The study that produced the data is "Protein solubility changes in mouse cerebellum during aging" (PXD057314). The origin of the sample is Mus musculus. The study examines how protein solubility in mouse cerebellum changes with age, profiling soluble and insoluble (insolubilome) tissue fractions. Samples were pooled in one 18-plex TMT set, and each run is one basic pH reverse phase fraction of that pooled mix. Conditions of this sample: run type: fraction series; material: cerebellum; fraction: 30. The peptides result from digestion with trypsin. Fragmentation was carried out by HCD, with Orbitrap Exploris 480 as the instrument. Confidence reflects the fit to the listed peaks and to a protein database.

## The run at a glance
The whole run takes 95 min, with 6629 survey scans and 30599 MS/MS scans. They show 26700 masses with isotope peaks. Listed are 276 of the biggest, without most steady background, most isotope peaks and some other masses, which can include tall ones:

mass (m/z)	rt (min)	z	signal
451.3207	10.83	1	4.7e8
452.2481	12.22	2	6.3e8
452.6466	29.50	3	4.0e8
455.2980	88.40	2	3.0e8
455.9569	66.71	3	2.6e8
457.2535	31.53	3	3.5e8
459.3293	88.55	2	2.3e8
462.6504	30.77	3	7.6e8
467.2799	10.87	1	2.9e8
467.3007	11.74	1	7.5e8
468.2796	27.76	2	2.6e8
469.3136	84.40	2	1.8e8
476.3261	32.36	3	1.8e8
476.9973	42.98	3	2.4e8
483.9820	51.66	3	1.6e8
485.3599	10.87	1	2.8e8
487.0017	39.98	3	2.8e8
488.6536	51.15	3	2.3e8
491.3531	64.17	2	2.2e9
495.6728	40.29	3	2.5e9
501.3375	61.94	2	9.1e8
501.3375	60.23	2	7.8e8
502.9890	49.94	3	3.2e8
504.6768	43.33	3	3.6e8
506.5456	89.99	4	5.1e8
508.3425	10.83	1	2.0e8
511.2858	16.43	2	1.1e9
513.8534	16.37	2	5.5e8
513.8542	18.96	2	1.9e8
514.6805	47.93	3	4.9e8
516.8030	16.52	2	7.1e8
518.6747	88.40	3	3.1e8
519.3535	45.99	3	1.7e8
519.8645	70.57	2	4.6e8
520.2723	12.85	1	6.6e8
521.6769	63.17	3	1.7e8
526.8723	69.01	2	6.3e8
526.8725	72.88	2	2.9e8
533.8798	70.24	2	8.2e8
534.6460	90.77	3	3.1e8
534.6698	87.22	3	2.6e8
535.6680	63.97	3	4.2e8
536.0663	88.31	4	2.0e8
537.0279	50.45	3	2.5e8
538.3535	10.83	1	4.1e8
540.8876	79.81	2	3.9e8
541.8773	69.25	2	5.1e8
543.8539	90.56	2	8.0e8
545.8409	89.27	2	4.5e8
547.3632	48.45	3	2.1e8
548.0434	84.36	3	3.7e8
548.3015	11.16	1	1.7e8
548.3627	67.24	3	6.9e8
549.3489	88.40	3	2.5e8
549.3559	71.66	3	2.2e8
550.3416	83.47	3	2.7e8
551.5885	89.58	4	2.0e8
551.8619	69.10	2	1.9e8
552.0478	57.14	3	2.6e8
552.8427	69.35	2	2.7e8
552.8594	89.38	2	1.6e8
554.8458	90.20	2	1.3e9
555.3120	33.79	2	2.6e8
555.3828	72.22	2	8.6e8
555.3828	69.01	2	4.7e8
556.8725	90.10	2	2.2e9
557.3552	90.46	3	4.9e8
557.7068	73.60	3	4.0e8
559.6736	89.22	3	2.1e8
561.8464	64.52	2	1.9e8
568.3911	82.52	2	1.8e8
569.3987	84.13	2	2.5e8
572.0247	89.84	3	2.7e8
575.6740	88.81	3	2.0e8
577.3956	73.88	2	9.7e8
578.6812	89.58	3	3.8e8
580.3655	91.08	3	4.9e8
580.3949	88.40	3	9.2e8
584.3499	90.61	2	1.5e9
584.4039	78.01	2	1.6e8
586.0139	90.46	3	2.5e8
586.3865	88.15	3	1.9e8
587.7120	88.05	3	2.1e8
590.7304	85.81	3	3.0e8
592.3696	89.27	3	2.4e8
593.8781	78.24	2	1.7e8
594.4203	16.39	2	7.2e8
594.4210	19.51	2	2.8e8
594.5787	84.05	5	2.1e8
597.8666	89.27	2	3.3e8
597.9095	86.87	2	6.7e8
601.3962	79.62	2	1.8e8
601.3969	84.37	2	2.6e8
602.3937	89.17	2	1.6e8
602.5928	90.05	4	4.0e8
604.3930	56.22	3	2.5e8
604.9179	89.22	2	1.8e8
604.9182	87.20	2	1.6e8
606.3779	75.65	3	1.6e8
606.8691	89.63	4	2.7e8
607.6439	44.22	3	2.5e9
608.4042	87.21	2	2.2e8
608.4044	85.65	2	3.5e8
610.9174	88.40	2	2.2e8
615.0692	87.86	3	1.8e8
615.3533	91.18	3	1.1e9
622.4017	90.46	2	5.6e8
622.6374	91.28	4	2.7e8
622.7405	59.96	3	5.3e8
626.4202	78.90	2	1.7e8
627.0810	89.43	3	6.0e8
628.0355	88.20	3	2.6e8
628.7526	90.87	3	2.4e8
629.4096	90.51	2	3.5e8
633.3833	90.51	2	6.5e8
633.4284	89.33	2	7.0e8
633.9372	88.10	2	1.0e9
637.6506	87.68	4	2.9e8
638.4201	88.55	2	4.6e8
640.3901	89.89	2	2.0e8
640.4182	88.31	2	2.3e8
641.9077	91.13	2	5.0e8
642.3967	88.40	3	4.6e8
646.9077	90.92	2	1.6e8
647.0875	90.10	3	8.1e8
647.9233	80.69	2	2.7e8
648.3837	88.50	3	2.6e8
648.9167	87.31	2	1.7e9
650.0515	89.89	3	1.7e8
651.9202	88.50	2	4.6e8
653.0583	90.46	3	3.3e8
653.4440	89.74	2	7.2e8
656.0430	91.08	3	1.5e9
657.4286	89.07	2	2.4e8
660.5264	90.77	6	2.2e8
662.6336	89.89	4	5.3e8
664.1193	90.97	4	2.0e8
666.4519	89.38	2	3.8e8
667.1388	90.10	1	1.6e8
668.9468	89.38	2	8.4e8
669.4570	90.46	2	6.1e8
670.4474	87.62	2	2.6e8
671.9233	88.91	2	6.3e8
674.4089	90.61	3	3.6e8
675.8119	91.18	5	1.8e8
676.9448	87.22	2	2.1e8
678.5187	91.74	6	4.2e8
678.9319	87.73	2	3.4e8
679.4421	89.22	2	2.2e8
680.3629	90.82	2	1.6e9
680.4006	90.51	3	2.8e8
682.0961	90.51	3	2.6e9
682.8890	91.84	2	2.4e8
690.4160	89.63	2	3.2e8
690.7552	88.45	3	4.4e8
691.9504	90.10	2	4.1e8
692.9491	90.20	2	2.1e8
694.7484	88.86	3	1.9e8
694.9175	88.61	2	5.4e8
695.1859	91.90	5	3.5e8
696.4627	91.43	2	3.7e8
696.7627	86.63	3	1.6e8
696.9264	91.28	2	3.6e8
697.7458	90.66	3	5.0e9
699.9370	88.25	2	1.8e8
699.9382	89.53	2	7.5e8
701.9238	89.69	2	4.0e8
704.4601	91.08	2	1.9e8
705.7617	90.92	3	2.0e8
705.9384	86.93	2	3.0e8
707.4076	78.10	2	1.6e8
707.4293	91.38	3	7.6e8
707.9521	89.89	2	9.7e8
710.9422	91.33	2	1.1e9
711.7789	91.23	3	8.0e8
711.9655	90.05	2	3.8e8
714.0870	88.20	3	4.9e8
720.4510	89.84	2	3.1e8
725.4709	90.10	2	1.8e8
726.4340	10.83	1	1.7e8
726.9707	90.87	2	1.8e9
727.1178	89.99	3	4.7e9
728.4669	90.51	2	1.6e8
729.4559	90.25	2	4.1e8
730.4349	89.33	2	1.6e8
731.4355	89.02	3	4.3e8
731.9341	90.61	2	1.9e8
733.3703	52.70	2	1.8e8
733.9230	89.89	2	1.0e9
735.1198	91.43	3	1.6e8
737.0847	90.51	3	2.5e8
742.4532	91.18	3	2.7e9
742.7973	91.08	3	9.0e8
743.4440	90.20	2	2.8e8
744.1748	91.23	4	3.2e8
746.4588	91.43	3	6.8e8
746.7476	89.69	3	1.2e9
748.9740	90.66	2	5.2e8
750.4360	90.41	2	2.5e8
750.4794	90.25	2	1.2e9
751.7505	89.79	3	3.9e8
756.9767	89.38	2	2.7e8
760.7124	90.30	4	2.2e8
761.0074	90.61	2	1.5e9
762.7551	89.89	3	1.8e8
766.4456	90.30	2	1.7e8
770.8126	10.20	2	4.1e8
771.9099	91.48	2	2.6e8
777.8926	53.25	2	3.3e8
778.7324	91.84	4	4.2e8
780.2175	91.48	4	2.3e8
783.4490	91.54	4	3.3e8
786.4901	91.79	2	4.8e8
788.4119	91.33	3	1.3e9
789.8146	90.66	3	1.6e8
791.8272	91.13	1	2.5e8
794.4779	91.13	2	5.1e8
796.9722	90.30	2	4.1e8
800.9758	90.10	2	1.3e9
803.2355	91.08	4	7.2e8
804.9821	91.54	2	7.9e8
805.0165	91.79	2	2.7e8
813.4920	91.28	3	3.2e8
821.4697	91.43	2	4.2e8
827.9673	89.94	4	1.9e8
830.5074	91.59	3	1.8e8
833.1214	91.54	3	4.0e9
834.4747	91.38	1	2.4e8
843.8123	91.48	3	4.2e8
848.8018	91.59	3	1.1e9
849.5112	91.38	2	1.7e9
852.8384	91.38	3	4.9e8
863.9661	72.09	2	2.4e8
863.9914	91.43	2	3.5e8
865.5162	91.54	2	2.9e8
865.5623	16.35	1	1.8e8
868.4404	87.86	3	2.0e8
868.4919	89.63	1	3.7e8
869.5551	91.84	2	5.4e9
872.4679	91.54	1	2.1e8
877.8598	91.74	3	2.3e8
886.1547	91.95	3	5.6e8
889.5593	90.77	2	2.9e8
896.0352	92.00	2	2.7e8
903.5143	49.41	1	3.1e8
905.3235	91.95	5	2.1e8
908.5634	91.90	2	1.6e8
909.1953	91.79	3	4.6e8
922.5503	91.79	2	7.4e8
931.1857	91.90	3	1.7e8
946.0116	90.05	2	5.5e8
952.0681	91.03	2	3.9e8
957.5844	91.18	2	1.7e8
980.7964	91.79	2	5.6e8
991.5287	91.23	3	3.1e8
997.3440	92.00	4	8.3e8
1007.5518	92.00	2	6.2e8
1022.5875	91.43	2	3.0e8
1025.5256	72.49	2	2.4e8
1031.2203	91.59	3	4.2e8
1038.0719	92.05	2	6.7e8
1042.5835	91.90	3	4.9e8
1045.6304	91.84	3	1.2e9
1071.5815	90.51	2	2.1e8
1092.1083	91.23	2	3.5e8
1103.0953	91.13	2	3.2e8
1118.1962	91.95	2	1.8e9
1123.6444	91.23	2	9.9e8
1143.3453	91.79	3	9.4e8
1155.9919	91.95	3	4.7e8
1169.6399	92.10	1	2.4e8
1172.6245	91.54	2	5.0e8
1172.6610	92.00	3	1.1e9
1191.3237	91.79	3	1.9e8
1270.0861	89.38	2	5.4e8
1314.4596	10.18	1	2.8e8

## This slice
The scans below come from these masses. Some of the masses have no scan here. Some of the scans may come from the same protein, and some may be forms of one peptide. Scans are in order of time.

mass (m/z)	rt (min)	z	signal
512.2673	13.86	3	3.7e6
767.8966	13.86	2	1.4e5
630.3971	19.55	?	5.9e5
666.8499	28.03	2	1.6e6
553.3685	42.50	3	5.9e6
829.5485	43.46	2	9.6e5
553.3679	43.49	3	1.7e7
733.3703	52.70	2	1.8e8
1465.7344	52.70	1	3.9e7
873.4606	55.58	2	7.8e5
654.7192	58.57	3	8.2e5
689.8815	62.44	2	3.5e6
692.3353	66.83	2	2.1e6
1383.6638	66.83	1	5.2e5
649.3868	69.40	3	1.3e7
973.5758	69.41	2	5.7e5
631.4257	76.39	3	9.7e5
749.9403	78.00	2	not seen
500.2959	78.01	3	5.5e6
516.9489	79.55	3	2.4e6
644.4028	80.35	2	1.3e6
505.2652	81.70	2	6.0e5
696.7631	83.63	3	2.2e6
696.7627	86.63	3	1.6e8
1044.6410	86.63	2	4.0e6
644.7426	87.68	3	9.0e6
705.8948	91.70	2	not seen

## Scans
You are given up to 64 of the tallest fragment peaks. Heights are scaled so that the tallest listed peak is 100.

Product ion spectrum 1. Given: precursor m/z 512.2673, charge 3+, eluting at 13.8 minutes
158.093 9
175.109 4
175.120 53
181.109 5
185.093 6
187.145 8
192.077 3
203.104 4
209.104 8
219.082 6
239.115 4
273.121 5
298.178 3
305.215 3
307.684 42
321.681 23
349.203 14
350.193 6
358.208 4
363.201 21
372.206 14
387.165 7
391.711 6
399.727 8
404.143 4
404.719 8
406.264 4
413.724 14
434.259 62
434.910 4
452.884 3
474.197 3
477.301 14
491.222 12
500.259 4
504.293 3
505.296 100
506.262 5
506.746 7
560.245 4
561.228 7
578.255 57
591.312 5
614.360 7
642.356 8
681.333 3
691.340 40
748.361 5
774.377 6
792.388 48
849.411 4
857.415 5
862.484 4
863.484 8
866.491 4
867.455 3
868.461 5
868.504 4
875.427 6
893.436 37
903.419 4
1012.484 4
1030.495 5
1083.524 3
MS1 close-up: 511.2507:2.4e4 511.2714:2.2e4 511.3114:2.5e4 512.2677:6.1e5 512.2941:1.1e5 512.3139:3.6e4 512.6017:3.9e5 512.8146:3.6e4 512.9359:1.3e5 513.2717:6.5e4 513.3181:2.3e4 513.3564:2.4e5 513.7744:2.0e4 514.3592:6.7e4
Ions assigned: y1 at 175.12, y4 at 491.22, y5 at 578.26, y6 at 691.34, y7 at 792.39, y8 at 893.44, y9 at 1030.50, b1 at 434.26, b2 at 505.30, b3 at 642.36, b3^2 at 321.68, b4^2 at 372.21, y1-17 at 158.09, y2-17 at 273.12, y3-17 at 387.17, y4-17 at 474.20, y5-18 at 560.25, y5-17 at 561.23, y7-18 at 774.38, y8-18 at 875.43, y9-18 at 1012.48, y9-18^2 at 506.75, y10-18 at 1083.52, b4-18^2 at 363.20, b5-18^2 at 413.72, a1 at 406.26, a2 at 477.30, a3 at 614.36, precursor-18^3 at 506.26, TT-28 internal at 175.11, AH-28 internal at 181.11, TT-18 internal at 185.09, TT internal at 203.10, AH internal at 209.10, HT internal at 239.12, SSND internal at 404.14, cleaved tag at 305.22
Best hit: [TMTpro]-EAHTTISSNDR
ID confidence: 0.99

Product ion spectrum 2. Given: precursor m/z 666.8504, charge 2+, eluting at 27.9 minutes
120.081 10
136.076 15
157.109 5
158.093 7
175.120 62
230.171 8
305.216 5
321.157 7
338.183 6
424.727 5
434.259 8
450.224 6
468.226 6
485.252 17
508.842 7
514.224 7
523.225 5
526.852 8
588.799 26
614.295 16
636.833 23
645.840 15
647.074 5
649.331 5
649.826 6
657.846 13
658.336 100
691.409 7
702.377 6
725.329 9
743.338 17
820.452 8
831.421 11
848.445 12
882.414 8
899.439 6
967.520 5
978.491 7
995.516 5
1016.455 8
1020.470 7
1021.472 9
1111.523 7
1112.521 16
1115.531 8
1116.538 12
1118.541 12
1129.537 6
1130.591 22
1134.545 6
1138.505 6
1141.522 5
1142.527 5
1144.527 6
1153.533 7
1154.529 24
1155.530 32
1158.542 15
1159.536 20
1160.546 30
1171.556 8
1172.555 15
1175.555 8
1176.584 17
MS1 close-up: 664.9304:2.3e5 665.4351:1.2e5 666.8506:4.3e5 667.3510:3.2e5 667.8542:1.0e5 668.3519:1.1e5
Ions assigned: y1 at 175.12, y2 at 338.18, y3 at 485.25, y4 at 614.30, y5 at 743.34, y6 at 899.44, y6^2 at 450.22, b1 at 434.26, b4 at 848.45, b4^2 at 424.73, b5 at 995.52, y1-18 at 157.11, y1-17 at 158.09, y2-17 at 321.16, y3-17 at 468.23, y5-18 at 725.33, y6-17 at 882.41, b3-17 at 702.38, b4-17 at 831.42, b5-17 at 978.49, a3 at 691.41, a4 at 820.45, a5 at 967.52, precursor-18^2 at 657.85, precursor-17^2 at 658.34, imm. F at 120.08, imm. Y at 136.08, cleaved tag at 305.22
Best hit: [TMTpro]-EREEFYR
ID confidence: 0.99

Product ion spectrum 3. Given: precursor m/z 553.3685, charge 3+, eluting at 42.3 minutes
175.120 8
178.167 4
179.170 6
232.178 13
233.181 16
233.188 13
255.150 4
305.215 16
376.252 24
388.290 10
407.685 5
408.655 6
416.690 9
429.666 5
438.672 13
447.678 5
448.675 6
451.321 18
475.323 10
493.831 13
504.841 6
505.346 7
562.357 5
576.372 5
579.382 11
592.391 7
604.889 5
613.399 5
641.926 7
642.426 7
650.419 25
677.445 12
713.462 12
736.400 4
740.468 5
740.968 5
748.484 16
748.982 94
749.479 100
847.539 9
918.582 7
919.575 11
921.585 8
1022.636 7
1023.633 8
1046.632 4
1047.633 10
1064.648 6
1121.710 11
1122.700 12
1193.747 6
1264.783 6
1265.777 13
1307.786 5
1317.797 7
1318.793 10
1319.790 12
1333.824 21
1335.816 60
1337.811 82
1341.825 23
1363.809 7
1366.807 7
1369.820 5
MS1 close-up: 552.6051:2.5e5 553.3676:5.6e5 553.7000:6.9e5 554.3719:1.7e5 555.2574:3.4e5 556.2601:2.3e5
Ions assigned: y1 at 451.32, y2 at 579.38, y3 at 650.42, y5^2 at 592.39, y6^2 at 641.93, b1 at 376.25, b2 at 475.32, b3 at 576.37, b4^2 at 504.84, y2-17 at 562.36, cleaved tag at 305.22, b4^2 13C at 505.35, y6^2 13C at 642.43
Best hit: [TMTpro]-AVTK[TMTpro]AQK[TMTpro]
ID confidence: 0.90

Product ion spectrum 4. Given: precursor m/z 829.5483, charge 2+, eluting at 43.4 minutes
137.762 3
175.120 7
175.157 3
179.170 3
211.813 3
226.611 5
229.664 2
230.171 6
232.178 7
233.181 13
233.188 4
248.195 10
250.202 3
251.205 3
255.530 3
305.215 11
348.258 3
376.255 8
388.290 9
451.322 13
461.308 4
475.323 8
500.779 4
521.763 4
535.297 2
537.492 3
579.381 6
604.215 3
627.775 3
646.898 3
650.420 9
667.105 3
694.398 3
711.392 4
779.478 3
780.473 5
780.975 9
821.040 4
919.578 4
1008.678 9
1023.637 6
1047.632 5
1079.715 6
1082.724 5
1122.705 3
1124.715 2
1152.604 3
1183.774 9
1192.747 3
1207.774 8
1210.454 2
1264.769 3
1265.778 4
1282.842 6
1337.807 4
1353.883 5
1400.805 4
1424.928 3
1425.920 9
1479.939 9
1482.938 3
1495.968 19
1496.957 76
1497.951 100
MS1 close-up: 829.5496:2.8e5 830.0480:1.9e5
Same neutral mass as scan 3, at another charge. Shared peaks include scan 3's b1, b2, y1, y2 and y3.
Ions assigned: y1 at 451.32, y2 at 579.38, y3 at 650.42, y4 at 1082.72, y5 at 1183.77, y6 at 1282.84, b1 at 376.26, b2 at 475.32, b4 at 1008.68, b5 at 1079.72, b6 at 1207.77, a1 at 348.26, precursor-17^2 at 821.04, cleaved tag at 305.22
Best hit: [TMTpro]-AVTK[TMTpro]AQK[TMTpro]
ID confidence: 0.99

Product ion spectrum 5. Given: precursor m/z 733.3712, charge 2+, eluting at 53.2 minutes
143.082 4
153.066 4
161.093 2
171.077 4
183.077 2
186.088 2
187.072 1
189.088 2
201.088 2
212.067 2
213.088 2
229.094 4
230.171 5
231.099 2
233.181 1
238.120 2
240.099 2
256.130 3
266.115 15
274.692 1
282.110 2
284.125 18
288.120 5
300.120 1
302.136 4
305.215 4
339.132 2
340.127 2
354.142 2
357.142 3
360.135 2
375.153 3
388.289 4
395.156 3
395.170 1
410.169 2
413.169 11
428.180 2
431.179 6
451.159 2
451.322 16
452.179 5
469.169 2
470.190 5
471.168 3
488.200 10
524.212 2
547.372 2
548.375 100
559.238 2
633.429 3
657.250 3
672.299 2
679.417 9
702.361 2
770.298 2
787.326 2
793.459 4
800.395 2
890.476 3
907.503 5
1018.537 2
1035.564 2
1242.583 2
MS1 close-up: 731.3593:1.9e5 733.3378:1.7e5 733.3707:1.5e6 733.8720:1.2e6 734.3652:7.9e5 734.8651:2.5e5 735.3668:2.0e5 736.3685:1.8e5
Ions assigned: y1 at 451.32, y2 at 548.38, y3 at 679.42, y4 at 793.46, y5 at 907.50, y7 at 1035.56, b2 at 201.09, b3 at 302.14, b4 at 431.18, b5 at 488.20, b6 at 559.24, b8 at 787.33, y5-17 at 890.48, y7-17 at 1018.54, b2-18 at 183.08, b3-18 at 284.13, b4-18 at 413.17, b5-18 at 470.19, b8-17 at 770.30, ST-28 internal at 161.09, ST-18 internal at 171.08, AN internal at 186.09, EG internal at 187.07, ST internal at 189.09, TE-18 internal at 213.09, NN internal at 229.09, TE internal at 231.10, TEG internal at 288.12, NNM internal at 360.14, STEG internal at 375.15, cleaved tag at 305.22
Best hit: [Acetyl]-ASTEGANNMPK[TMTpro]
ID confidence: 0.99

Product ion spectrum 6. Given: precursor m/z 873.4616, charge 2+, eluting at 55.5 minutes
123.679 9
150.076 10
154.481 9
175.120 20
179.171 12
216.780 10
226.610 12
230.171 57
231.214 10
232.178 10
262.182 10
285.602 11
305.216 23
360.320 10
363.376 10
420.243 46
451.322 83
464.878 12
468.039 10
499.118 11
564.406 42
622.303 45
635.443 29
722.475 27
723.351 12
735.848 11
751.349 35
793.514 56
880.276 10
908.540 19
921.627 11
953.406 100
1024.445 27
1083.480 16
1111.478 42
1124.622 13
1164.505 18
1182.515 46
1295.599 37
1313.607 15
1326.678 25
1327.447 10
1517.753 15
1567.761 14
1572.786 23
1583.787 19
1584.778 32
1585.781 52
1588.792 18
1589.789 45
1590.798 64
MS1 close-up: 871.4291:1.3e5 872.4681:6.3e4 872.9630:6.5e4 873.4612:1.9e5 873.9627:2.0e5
Ions assigned: y1 at 451.32, y2 at 564.41, y3 at 635.44, y4 at 722.48, y5 at 793.51, y6 at 908.54, y8 at 1124.62, y10 at 1326.68, b1 at 420.24, b3 at 622.30, b4 at 751.35, b6 at 953.41, b7 at 1024.45, b8 at 1111.48, b9 at 1182.52, b10 at 1295.60, b9-18 at 1164.51, a4 at 723.35, a8 at 1083.48, cleaved tag at 305.22
Best hit: [TMTpro]-DSDESDASALK[TMTpro]
ID confidence: 0.99

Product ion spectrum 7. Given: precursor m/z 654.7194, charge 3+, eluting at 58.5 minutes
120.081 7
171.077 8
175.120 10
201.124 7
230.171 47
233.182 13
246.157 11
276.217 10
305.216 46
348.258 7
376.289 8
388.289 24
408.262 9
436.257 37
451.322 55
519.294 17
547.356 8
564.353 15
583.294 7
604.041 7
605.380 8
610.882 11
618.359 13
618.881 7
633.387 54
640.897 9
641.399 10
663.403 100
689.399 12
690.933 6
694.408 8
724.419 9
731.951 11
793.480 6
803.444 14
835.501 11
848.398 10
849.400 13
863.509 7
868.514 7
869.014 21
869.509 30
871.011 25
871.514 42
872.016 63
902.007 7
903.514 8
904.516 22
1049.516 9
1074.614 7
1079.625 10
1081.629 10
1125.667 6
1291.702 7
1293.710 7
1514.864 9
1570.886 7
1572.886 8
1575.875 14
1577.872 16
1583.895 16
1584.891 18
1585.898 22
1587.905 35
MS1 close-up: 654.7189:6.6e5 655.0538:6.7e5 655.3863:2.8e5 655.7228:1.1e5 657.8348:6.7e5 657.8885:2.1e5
Ions assigned: y1 at 451.32, y3 at 663.40, y5^2 at 605.38, y6^2 at 640.90, b1 at 436.26, b2 at 583.29, b2-64 at 519.29, b3-64 at 618.36, b4-64 at 689.40, b5-64 at 803.44, a1 at 408.26, precursor-64^3 at 633.39, cleaved tag at 305.22, y6^2 13C at 641.40
Best hit: [TMTpro]-MM[Oxidation]VANK[TMTpro]PDK[TMTpro]
ID confidence: 0.98

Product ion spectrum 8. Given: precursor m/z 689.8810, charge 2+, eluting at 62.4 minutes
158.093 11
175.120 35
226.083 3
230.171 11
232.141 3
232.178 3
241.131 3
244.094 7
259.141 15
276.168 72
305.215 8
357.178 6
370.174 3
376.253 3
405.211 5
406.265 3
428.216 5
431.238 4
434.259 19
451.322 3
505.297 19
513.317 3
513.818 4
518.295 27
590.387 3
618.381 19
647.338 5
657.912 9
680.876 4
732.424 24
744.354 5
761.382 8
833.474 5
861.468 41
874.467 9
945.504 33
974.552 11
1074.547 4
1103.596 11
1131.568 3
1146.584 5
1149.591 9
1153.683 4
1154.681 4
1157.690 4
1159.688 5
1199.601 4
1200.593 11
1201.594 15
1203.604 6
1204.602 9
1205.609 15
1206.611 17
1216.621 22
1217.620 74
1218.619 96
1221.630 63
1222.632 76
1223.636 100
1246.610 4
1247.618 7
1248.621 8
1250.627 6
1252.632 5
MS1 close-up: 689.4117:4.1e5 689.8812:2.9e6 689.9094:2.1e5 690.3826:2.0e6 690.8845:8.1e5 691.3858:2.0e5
Ions assigned: y1 at 175.12, y2 at 276.17, y3 at 405.21, y4 at 518.30, y5 at 647.34, b1 at 376.25, b4 at 732.42, b5 at 861.47, b6 at 974.55, b7 at 1103.60, y1-17 at 158.09, y2-17 at 259.14, y6-18 at 744.35, a5 at 833.47, precursor-18^2 at 680.88, LQD internal at 357.18, cleaved tag at 305.22
Best hit: [TMTpro]-ALQDELETR
ID confidence: 0.99

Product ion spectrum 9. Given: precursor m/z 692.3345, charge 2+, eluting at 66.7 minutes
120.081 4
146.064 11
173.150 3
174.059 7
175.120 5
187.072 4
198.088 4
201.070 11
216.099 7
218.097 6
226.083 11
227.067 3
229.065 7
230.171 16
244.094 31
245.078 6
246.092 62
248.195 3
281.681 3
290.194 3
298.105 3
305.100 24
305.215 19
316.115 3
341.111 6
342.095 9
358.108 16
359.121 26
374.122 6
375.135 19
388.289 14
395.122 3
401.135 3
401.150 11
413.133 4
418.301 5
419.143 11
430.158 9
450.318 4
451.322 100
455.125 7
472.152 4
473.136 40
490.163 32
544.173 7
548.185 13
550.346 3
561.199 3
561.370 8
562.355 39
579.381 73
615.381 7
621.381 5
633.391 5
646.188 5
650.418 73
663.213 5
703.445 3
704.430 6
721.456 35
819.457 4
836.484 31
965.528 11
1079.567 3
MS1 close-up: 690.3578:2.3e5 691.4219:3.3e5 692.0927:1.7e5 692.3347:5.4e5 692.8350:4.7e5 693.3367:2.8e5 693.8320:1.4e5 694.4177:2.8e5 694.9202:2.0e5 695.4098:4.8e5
Ions assigned: y1 at 451.32, y2 at 579.38, y3 at 650.42, y4 at 721.46, y5 at 836.48, y6 at 965.53, y7 at 1079.57, b1 at 174.06, b2 at 305.10, b3 at 419.14, b4 at 548.19, b5 at 663.21, y2-18 at 561.37, y2-17 at 562.36, y3-17 at 633.39, y4-18 at 703.45, y4-17 at 704.43, y5-17 at 819.46, b3-18 at 401.14, b5-17 at 646.19, a1 at 146.06, DA internal at 187.07, NE-28 internal at 216.10, MN-28 internal at 218.10, NE-18 internal at 226.08, ED-18 internal at 227.07, NE internal at 244.09, ED internal at 245.08, MN internal at 246.09, EDA-18 internal at 298.11, EDA internal at 316.12, NED-18 internal at 341.11, NED internal at 359.12, MNE internal at 375.14, NEDA internal at 430.16, MNED internal at 490.16, cleaved tag at 305.22
Best hit: [Acetyl]-MMNEDAAQK[TMTpro]
ID confidence: 0.99

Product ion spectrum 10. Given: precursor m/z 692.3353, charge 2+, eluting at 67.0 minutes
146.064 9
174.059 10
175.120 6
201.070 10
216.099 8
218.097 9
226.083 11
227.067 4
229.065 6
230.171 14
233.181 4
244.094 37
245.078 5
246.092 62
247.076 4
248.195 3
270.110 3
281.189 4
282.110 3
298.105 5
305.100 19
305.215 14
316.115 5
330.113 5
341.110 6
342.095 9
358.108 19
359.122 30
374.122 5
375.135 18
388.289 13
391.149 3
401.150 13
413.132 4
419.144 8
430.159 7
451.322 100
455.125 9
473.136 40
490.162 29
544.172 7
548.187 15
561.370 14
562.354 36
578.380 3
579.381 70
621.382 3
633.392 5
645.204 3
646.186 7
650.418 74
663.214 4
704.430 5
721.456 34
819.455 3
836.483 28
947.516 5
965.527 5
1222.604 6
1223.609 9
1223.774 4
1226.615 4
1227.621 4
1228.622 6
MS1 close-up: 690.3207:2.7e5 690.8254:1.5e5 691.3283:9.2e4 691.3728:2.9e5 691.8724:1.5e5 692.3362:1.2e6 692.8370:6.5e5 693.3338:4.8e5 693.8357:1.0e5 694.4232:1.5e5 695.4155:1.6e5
The same precursor as scan 9 and at about the same time. Shared peaks include scan 9's b4, b5, y1, y2, y3, y4, y5 and y6.
Ions assigned: y1 at 451.32, y2 at 579.38, y3 at 650.42, y4 at 721.46, y5 at 836.48, y6 at 965.53, b1 at 174.06, b2 at 305.10, b3 at 419.14, b4 at 548.19, b5 at 663.21, y2-18 at 561.37, y2-17 at 562.35, y3-17 at 633.39, y4-17 at 704.43, y5-17 at 819.46, y6-18 at 947.52, b5-18 at 645.20, b5-17 at 646.19, a1 at 146.06, a3 at 391.15, NE-28 internal at 216.10, MN-28 internal at 218.10, NE-18 internal at 226.08, ED-18 internal at 227.07, NE internal at 244.09, ED internal at 245.08, MN internal at 246.09, EDA-18 internal at 298.11, EDA internal at 316.12, NED-18 internal at 341.11, NED internal at 359.12, MNE internal at 375.14, NEDA internal at 430.16, MNED internal at 490.16, cleaved tag at 305.22
Best hit: [Acetyl]-MMNEDAAQK[TMTpro]
ID confidence: 0.99

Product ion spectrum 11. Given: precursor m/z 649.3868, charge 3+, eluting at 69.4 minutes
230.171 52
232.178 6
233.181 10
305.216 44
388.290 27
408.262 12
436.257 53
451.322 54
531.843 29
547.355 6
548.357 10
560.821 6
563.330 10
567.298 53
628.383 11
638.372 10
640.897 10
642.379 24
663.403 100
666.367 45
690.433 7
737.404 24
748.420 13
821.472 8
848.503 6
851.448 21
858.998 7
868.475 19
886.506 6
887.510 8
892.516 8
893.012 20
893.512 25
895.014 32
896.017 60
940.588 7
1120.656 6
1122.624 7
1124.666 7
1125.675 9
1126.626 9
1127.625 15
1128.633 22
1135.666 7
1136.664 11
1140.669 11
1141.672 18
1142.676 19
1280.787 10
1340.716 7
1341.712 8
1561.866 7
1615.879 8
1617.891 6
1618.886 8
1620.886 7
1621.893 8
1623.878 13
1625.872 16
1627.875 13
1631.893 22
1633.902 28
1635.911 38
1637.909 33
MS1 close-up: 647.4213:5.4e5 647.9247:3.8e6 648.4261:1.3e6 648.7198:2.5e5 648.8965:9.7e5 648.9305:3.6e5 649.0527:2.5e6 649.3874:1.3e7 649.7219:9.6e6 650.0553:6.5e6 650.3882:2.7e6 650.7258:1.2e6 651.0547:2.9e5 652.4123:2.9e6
Relative to scan 7, the neutral mass is about 16.00 Da lighter. Recurring here: scan 7's b1, y1, y3 and y6^2. Moved by the same mass: that scan's b2 to 567.30.
Ions assigned: y1 at 451.32, y3 at 663.40, y4^2 at 548.36, y6 at 1280.79, y6^2 at 640.90, y7^2 at 690.43, b1 at 436.26, b2 at 567.30, b3 at 666.37, b4 at 737.40, b5 at 851.45, b6^2 at 642.38, b8^2 at 748.42, a1 at 408.26, a3 at 638.37, cleaved tag at 305.22
Best hit: [TMTpro]-MMVANK[TMTpro]PDK[TMTpro]
ID confidence: 0.99

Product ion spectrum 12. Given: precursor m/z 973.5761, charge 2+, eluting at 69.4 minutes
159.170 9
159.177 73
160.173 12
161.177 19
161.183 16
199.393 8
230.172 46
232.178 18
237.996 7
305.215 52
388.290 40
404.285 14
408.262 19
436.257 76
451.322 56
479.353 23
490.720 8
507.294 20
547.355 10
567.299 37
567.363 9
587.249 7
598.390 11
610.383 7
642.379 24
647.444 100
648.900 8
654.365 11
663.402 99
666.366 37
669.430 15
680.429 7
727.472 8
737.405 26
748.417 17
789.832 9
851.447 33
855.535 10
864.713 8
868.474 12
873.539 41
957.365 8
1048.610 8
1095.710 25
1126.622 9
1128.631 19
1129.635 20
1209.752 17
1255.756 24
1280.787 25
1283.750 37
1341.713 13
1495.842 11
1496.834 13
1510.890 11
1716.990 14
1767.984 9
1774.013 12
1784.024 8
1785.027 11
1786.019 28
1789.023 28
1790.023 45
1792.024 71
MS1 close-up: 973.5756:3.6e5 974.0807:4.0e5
The same neutral mass as scan 11, in a different charge state and at about the same time. Recurring here: scan 11's b3, b4, b5, b6^2, b8^2, y1, y3 and y6.
Ions assigned: y1 at 451.32, y3 at 663.40, y4 at 1095.71, y5 at 1209.75, y6 at 1280.79, y8 at 1510.89, b1 at 436.26, b2 at 567.30, b3 at 666.37, b4 at 737.41, b5 at 851.45, b6 at 1283.75, b6^2 at 642.38, b8 at 1495.84, b8^2 at 748.42, a1 at 408.26, a6 at 1255.76, cleaved tag at 305.22, b8 13C at 1496.83
Best hit: [TMTpro]-MMVANK[TMTpro]PDK[TMTpro]
ID confidence: 0.99

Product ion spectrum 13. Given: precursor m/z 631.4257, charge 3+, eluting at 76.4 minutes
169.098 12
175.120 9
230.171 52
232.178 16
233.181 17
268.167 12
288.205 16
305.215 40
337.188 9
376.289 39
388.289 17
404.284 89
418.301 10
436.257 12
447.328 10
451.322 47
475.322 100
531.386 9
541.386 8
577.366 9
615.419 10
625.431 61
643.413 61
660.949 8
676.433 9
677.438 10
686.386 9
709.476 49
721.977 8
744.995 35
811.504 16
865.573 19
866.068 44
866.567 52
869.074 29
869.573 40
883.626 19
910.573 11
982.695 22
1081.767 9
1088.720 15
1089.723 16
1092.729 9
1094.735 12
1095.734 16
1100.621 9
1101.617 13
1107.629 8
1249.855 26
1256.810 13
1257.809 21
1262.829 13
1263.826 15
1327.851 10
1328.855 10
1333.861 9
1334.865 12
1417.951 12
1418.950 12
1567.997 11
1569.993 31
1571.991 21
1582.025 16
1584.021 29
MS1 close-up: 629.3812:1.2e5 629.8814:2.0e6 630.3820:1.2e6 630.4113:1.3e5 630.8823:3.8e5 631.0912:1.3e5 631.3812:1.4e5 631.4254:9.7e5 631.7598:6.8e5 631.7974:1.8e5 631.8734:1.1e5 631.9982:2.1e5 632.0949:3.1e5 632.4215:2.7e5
Ions assigned: y1 at 451.32, y2 at 883.63, y3 at 982.70, y4 at 1081.77, y4^2 at 541.39, y6 at 1249.86, y6^2 at 625.43, y7^2 at 660.95, y8 at 1417.95, y8^2 at 709.48, y9^2 at 745.00, b1 at 404.28, b2 at 475.32, b4 at 643.41, b6 at 811.50, b7 at 910.57, a1 at 376.29, a2 at 447.33, a4 at 615.42, AP internal at 169.10, PAV internal at 268.17, APAP internal at 337.19, PAPAV internal at 436.26, cleaved tag at 305.22, y8 13C at 1418.95
Best hit: [TMTpro]-VAPAPAVVK[TMTpro]K[TMTpro]
ID confidence: 0.99

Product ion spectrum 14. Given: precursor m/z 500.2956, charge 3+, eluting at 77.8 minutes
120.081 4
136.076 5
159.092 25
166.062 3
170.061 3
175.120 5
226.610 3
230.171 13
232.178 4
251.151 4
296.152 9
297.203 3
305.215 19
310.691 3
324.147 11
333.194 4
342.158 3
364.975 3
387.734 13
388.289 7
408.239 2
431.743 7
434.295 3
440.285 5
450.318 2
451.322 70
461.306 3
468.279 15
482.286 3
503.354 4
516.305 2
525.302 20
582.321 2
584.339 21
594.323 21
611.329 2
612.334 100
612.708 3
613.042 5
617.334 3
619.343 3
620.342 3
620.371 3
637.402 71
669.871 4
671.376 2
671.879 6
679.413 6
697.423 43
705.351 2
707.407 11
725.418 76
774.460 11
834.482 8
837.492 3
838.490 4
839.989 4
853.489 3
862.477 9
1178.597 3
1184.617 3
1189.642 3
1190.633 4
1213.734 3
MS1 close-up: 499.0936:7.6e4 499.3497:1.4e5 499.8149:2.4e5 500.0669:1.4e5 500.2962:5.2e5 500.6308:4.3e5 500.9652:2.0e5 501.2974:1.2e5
Ions assigned: y1 at 451.32, y2 at 637.40, y3 at 774.46, y3^2 at 387.73, y6^2 at 516.31, b1 at 468.28, b2 at 525.30, b3 at 612.33, b4 at 725.42, b5 at 862.48, b5^2 at 431.74, y1-17 at 434.30, y2-17 at 620.37, y2-17^2 at 310.69, b3-18 at 594.32, b4-18 at 707.41, a1 at 440.29, a3 at 584.34, a4 at 697.42, a5 at 834.48, LH internal at 251.15, HW-28 internal at 296.15, HW internal at 324.15, imm. Y at 136.08, imm. W at 159.09, cleaved tag at 305.22
Best hit: [TMTpro]-YGSLHWK[TMTpro]
ID confidence: 0.99

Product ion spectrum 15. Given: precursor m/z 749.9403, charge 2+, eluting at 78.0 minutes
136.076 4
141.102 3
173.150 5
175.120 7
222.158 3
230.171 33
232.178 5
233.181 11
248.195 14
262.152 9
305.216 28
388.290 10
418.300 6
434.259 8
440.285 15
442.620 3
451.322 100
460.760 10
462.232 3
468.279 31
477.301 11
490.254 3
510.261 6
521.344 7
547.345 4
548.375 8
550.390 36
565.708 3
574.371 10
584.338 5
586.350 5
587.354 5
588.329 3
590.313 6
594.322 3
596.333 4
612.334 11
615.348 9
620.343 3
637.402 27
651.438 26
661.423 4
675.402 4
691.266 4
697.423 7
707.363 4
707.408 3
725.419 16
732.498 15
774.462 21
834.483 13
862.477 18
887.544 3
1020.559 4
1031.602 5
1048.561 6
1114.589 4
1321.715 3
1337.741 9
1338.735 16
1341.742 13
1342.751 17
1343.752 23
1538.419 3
Same neutral mass as scan 14, in a different charge state and at about the same time. Recurring here: that scan's b1, b3, b4, b5, y1, y2 and y3.
Ions assigned: y1 at 451.32, y2 at 637.40, y3 at 774.46, y4 at 887.54, y6 at 1031.60, b1 at 468.28, b3 at 612.33, b4 at 725.42, b5 at 862.48, b6 at 1048.56, b3-18 at 594.32, b4-18 at 707.41, a1 at 440.29, a3 at 584.34, a4 at 697.42, a5 at 834.48, a6 at 1020.56, imm. Y at 136.08, cleaved tag at 305.22
Best hit: [TMTpro]-YGSLHWK[TMTpro]
ID confidence: 0.98

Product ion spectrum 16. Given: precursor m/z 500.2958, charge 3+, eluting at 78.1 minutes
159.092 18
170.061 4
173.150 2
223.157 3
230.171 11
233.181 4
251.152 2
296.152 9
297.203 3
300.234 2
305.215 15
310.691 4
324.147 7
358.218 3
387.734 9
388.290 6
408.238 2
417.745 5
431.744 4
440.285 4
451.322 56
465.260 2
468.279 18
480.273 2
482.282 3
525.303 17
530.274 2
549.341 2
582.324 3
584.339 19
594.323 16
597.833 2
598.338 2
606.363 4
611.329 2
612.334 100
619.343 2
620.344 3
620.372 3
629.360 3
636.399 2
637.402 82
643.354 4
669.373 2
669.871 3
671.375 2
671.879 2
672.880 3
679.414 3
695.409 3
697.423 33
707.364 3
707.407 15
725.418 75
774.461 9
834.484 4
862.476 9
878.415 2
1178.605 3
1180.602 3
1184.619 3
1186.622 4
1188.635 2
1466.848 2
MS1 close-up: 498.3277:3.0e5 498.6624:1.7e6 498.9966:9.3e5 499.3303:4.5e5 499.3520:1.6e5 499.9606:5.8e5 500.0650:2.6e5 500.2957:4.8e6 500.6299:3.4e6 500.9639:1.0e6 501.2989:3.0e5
Same neutral mass as scan 15, in a different charge state and at about the same time. Recurring here: that scan's b1, b3, b4, b5, y1, y2 and y3.
Ions assigned: y1 at 451.32, y2 at 637.40, y3 at 774.46, y3^2 at 387.73, b1 at 468.28, b2 at 525.30, b3 at 612.33, b4 at 725.42, b5 at 862.48, b5^2 at 431.74, y2-17 at 620.37, y2-17^2 at 310.69, b3-18 at 594.32, b4-18 at 707.41, a1 at 440.29, a3 at 584.34, a4 at 697.42, a5 at 834.48, LH-28 internal at 223.16, LH internal at 251.15, HW-28 internal at 296.15, HW internal at 324.15, imm. W at 159.09, cleaved tag at 305.22
Best hit: [TMTpro]-YGSLHWK[TMTpro]
ID confidence: 0.99

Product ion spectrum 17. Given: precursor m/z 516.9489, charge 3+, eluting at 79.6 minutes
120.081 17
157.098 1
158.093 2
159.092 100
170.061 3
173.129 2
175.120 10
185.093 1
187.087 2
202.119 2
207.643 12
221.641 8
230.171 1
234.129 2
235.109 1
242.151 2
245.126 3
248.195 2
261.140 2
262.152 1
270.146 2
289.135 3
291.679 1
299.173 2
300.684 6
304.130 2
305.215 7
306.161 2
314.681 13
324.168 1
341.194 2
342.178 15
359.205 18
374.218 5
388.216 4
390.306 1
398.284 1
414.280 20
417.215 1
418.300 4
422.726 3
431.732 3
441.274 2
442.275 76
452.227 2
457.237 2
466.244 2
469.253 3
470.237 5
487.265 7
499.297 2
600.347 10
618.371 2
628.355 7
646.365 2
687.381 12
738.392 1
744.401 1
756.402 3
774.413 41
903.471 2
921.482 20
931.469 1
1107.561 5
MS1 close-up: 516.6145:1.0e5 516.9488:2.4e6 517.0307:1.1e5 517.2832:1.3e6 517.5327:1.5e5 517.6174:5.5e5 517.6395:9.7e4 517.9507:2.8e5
Ions assigned: y1 at 175.12, y2 at 262.15, y3 at 359.21, y4 at 487.27, y5 at 600.35, y6 at 687.38, y7 at 774.41, y8 at 921.48, y9 at 1107.56, b1 at 442.28, b1^2 at 221.64, b2 at 628.36, b2^2 at 314.68, b3^2 at 388.22, b4^2 at 431.73, y1-17 at 158.09, y2-17 at 245.13, y3-18 at 341.19, y3-17 at 342.18, y4-18 at 469.25, y4-17 at 470.24, y7-18 at 756.40, y8-18 at 903.47, b4-18^2 at 422.73, b5-18^2 at 466.24, a1 at 414.28, PS-28 internal at 157.10, PS internal at 185.09, FS internal at 235.11, LQ internal at 242.15, imm. F at 120.08, imm. W at 159.09, cleaved tag at 305.22
Best hit: [TMTpro]-HWFSSLQPSR
ID confidence: 0.99

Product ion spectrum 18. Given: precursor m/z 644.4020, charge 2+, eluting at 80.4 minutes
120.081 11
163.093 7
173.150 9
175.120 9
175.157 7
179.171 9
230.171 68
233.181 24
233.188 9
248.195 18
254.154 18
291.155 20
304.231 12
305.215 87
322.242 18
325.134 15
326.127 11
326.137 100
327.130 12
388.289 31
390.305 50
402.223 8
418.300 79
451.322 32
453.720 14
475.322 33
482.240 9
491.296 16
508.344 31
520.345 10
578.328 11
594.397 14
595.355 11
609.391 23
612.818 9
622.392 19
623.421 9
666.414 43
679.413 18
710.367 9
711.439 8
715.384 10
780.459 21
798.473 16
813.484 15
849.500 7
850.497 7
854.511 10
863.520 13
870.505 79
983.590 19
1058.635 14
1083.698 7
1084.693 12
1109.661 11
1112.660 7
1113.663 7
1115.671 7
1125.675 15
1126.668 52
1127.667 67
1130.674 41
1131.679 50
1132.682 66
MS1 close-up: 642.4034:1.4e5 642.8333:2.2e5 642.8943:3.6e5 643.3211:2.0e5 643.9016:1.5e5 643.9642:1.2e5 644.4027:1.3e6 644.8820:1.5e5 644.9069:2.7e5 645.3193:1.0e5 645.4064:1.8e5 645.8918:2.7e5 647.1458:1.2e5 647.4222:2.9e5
Ions assigned: y1 at 451.32, y2 at 508.34, y3 at 609.39, y4 at 666.41, y5 at 813.48, y6 at 870.51, b1 at 418.30, b2 at 475.32, b3 at 622.39, b4 at 679.41, b5 at 780.46, a1 at 390.31, a3 at 594.40, imm. F at 120.08, cleaved tag at 305.22
Best hit: [TMTpro]-IGFGTGK[TMTpro]
ID confidence: 0.99

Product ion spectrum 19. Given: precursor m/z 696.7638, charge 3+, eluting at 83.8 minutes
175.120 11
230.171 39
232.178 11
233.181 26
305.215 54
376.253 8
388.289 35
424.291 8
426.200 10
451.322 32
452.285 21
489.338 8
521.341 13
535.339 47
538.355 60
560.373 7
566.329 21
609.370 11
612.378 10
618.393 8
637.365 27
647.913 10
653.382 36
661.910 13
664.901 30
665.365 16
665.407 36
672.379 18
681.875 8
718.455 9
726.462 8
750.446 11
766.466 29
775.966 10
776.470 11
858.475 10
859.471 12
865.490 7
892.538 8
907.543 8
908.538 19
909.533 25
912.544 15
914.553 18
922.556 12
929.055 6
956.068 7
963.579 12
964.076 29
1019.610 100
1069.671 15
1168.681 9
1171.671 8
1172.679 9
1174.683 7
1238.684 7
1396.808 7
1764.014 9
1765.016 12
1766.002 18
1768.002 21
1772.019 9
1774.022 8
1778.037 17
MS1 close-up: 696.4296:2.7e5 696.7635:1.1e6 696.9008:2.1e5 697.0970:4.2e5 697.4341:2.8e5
Ions assigned: y1 at 451.32, y2 at 538.36, y3 at 653.38, y4 at 766.47, y6 at 922.56, y7 at 1019.61, y8^2 at 726.46, b1 at 452.29, b2 at 566.33, b3 at 637.37, b4 at 1069.67, b4^2 at 535.34, b6^2 at 612.38, b7^2 at 661.91, b8^2 at 718.46, b9^2 at 775.97, a1 at 424.29, a3 at 609.37, NAK[TMTpro] internal at 618.39, cleaved tag at 305.22, b9^2 13C at 776.47
Best hit: [TMTpro]-FNAK[TMTpro]PGVIDSK[TMTpro]
ID confidence: 0.99

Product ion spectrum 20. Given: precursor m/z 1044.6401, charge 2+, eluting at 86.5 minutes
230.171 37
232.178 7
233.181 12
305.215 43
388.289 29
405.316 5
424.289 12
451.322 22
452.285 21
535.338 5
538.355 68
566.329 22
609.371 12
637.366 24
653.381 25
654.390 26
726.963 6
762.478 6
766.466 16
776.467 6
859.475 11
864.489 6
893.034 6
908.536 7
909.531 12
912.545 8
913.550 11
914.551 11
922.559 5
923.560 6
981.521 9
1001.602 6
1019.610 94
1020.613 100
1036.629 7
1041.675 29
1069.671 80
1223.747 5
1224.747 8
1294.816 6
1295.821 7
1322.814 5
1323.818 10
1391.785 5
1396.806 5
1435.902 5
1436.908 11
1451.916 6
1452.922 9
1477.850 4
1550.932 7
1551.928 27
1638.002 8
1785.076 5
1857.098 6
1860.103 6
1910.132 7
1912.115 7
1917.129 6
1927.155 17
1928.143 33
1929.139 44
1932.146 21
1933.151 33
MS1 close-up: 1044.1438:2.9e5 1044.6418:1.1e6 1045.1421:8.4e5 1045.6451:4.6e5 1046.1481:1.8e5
The same neutral mass as scan 19, in a different charge state, but 3 min later. Shared peaks include scan 19's b3, b4, y1, y2, y3, y4, y6 and y7.
Ions assigned: y1 at 451.32, y2 at 538.36, y3 at 653.38, y4 at 766.47, y6 at 922.56, y7 at 1019.61, y8 at 1451.92, b1 at 452.29, b2 at 566.33, b3 at 637.37, b4 at 1069.67, b6 at 1223.75, b7 at 1322.81, b8 at 1435.90, b9 at 1550.93, y7-18 at 1001.60, a1 at 424.29, a3 at 609.37, a4 at 1041.68, a7 at 1294.82, cleaved tag at 305.22, y6 13C at 923.56, y7 13C at 1020.61, a7 13C at 1295.82, y8 13C at 1452.92
Best hit: [TMTpro]-FNAK[TMTpro]PGVIDSK[TMTpro]
ID confidence: 0.99

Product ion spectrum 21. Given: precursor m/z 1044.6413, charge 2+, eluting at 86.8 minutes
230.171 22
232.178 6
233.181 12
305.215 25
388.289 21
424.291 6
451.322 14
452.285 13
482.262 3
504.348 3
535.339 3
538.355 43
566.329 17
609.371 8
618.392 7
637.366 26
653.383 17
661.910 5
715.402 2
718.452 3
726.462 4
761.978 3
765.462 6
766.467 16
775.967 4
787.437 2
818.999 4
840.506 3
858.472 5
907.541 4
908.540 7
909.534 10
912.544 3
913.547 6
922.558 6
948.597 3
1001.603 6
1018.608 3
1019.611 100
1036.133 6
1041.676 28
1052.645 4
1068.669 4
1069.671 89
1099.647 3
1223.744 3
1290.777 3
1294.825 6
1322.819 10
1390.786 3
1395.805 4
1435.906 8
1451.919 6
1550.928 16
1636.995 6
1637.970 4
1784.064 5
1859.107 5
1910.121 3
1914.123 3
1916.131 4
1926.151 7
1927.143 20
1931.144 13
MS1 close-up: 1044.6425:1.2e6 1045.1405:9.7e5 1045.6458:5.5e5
The same neutral mass as scan 19, in a different charge state, but 3 min later. Shared peaks include that scan's b9^2, y1, y2, y3, y4, y6, y7 and y8^2.
Ions assigned: y1 at 451.32, y2 at 538.36, y3 at 653.38, y4 at 766.47, y6 at 922.56, y7 at 1019.61, y8 at 1451.92, y8^2 at 726.46, y9^2 at 761.98, y10 at 1637.00, y10^2 at 819.00, b1 at 452.29, b2 at 566.33, b3 at 637.37, b4 at 1069.67, b6 at 1223.74, b7 at 1322.82, b7^2 at 661.91, b8 at 1435.91, b8^2 at 718.45, b9 at 1550.93, b9^2 at 775.97, b10 at 1637.97, y7-18 at 1001.60, b4-17 at 1052.65, a1 at 424.29, a3 at 609.37, a4 at 1041.68, a7 at 1294.83, precursor-17^2 at 1036.13, PGVID internal at 482.26, AK[TMTpro] internal at 504.35, NAK[TMTpro] internal at 618.39, cleaved tag at 305.22
Best hit: [TMTpro]-FNAK[TMTpro]PGVIDSK[TMTpro]
ID confidence: 0.99

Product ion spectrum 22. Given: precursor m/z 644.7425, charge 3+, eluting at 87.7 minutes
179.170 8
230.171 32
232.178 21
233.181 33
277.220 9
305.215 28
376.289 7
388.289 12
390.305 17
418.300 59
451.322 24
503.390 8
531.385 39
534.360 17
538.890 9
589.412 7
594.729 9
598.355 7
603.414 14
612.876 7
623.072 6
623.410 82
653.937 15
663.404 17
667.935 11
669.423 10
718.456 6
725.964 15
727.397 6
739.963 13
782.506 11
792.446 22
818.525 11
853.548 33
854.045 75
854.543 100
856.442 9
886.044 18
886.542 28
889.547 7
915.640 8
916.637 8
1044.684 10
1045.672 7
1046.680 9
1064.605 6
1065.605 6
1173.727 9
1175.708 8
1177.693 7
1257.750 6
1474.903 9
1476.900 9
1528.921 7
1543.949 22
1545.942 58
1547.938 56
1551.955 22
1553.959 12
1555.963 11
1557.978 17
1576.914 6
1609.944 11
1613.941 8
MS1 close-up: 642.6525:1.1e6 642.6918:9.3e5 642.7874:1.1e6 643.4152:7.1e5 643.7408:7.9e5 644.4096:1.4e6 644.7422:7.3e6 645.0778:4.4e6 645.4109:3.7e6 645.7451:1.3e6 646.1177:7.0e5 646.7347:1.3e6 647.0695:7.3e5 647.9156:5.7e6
Ions assigned: y1 at 451.32, y2 at 598.36, y3 at 727.40, y4 at 856.44, b1 at 418.30, b2 at 531.39, b4^2 at 538.89, b5^2 at 603.41, b6^2 at 667.94, y2-64 at 534.36, y3-64 at 663.40, y4-64 at 792.45, a1 at 390.31, a2 at 503.39, precursor-64^3 at 623.41, cleaved tag at 305.22
Best hit: [TMTpro]-LILK[TMTpro]EEM[Oxidation]K[TMTpro]
ID confidence: 0.99

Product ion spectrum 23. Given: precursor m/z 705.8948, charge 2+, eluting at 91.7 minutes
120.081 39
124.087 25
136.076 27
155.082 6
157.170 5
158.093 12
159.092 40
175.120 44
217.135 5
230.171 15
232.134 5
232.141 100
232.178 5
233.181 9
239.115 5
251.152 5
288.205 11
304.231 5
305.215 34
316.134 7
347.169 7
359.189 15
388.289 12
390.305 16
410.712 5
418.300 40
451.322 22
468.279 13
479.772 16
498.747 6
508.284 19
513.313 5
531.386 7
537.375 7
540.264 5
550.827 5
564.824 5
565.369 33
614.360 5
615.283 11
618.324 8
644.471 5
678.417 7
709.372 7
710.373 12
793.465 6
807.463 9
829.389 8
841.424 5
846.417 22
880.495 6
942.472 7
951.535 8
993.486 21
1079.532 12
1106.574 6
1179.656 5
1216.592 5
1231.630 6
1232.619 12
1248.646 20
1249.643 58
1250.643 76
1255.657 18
Ions assigned: y1 at 175.12, y2 at 232.14, y3 at 347.17, y6 at 618.32, y8 at 846.42, y9 at 993.49, b1 at 418.30, b2 at 565.37, b4 at 793.47, b5 at 880.50, b6 at 951.54, b8 at 1179.66, y1-17 at 158.09, y8-17 at 829.39, a1 at 390.31, a2 at 537.38, PMS internal at 316.13, PMSALD internal at 615.28, imm. F at 120.08, cleaved tag at 305.22
Best hit: [TMTpro]-LFPMSALDGR
ID confidence: 0.99

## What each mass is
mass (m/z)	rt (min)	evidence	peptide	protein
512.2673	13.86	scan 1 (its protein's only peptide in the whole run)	[TMTpro]-EAHTTISSNDR	Erap1 (rests on one peptide)
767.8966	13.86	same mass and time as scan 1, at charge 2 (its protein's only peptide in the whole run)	[TMTpro]-EAHTTISSNDR	Erap1 (rests on one peptide)
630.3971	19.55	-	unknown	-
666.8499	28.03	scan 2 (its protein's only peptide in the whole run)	[TMTpro]-EREEFYR	Atp6v1d (rests on one peptide)
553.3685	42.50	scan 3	[TMTpro]-AVTK[TMTpro]AQK[TMTpro]	H2bc4 (or a close relative)
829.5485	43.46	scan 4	[TMTpro]-AVTK[TMTpro]AQK[TMTpro]	H2bc4 (or a close relative)
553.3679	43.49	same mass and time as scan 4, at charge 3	[TMTpro]-AVTK[TMTpro]AQK[TMTpro]	H2bc4 (or a close relative)
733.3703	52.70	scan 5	[Acetyl]-ASTEGANNMPK[TMTpro]	Slc1a2
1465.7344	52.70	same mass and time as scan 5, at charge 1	[Acetyl]-ASTEGANNMPK[TMTpro]	Slc1a2
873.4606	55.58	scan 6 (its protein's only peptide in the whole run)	[TMTpro]-DSDESDASALK[TMTpro]	Dock11 (rests on one peptide)
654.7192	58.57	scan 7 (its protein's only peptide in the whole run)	[TMTpro]-MM[Oxidation]VANK[TMTpro]PDK[TMTpro]	Snx2 (rests on one peptide)
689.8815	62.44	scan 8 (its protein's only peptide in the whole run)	[TMTpro]-ALQDELETR	Cep112 (rests on one peptide)
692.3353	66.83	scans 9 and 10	[Acetyl]-MMNEDAAQK[TMTpro]	Ank2
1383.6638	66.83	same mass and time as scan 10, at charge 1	[Acetyl]-MMNEDAAQK[TMTpro]	Ank2
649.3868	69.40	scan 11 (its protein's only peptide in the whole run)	[TMTpro]-MMVANK[TMTpro]PDK[TMTpro]	Snx2 (rests on one peptide)
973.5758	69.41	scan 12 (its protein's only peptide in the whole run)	[TMTpro]-MMVANK[TMTpro]PDK[TMTpro]	Snx2 (rests on one peptide)
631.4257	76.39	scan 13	[TMTpro]-VAPAPAVVK[TMTpro]K[TMTpro]	Rpl7a
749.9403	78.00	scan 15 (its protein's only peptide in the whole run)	[TMTpro]-YGSLHWK[TMTpro]	Mtif2 (rests on one peptide)
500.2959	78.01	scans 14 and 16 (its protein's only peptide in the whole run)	[TMTpro]-YGSLHWK[TMTpro]	Mtif2 (rests on one peptide)
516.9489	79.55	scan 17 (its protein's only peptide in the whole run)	[TMTpro]-HWFSSLQPSR	Snap47 (rests on one peptide)
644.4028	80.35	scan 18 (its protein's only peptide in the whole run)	[TMTpro]-IGFGTGK[TMTpro]	Sytl2 (rests on one peptide)
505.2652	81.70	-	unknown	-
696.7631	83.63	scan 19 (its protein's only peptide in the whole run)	[TMTpro]-FNAK[TMTpro]PGVIDSK[TMTpro]	Dlg2 (rests on one peptide)
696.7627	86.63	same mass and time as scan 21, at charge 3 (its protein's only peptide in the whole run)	[TMTpro]-FNAK[TMTpro]PGVIDSK[TMTpro]	Dlg2 (rests on one peptide)
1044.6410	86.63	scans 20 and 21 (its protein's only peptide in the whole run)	[TMTpro]-FNAK[TMTpro]PGVIDSK[TMTpro]	Dlg2 (rests on one peptide)
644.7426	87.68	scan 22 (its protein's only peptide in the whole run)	[TMTpro]-LILK[TMTpro]EEM[Oxidation]K[TMTpro]	Ablim3 (rests on one peptide)
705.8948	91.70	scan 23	[TMTpro]-LFPMSALDGR	Cdc42bpa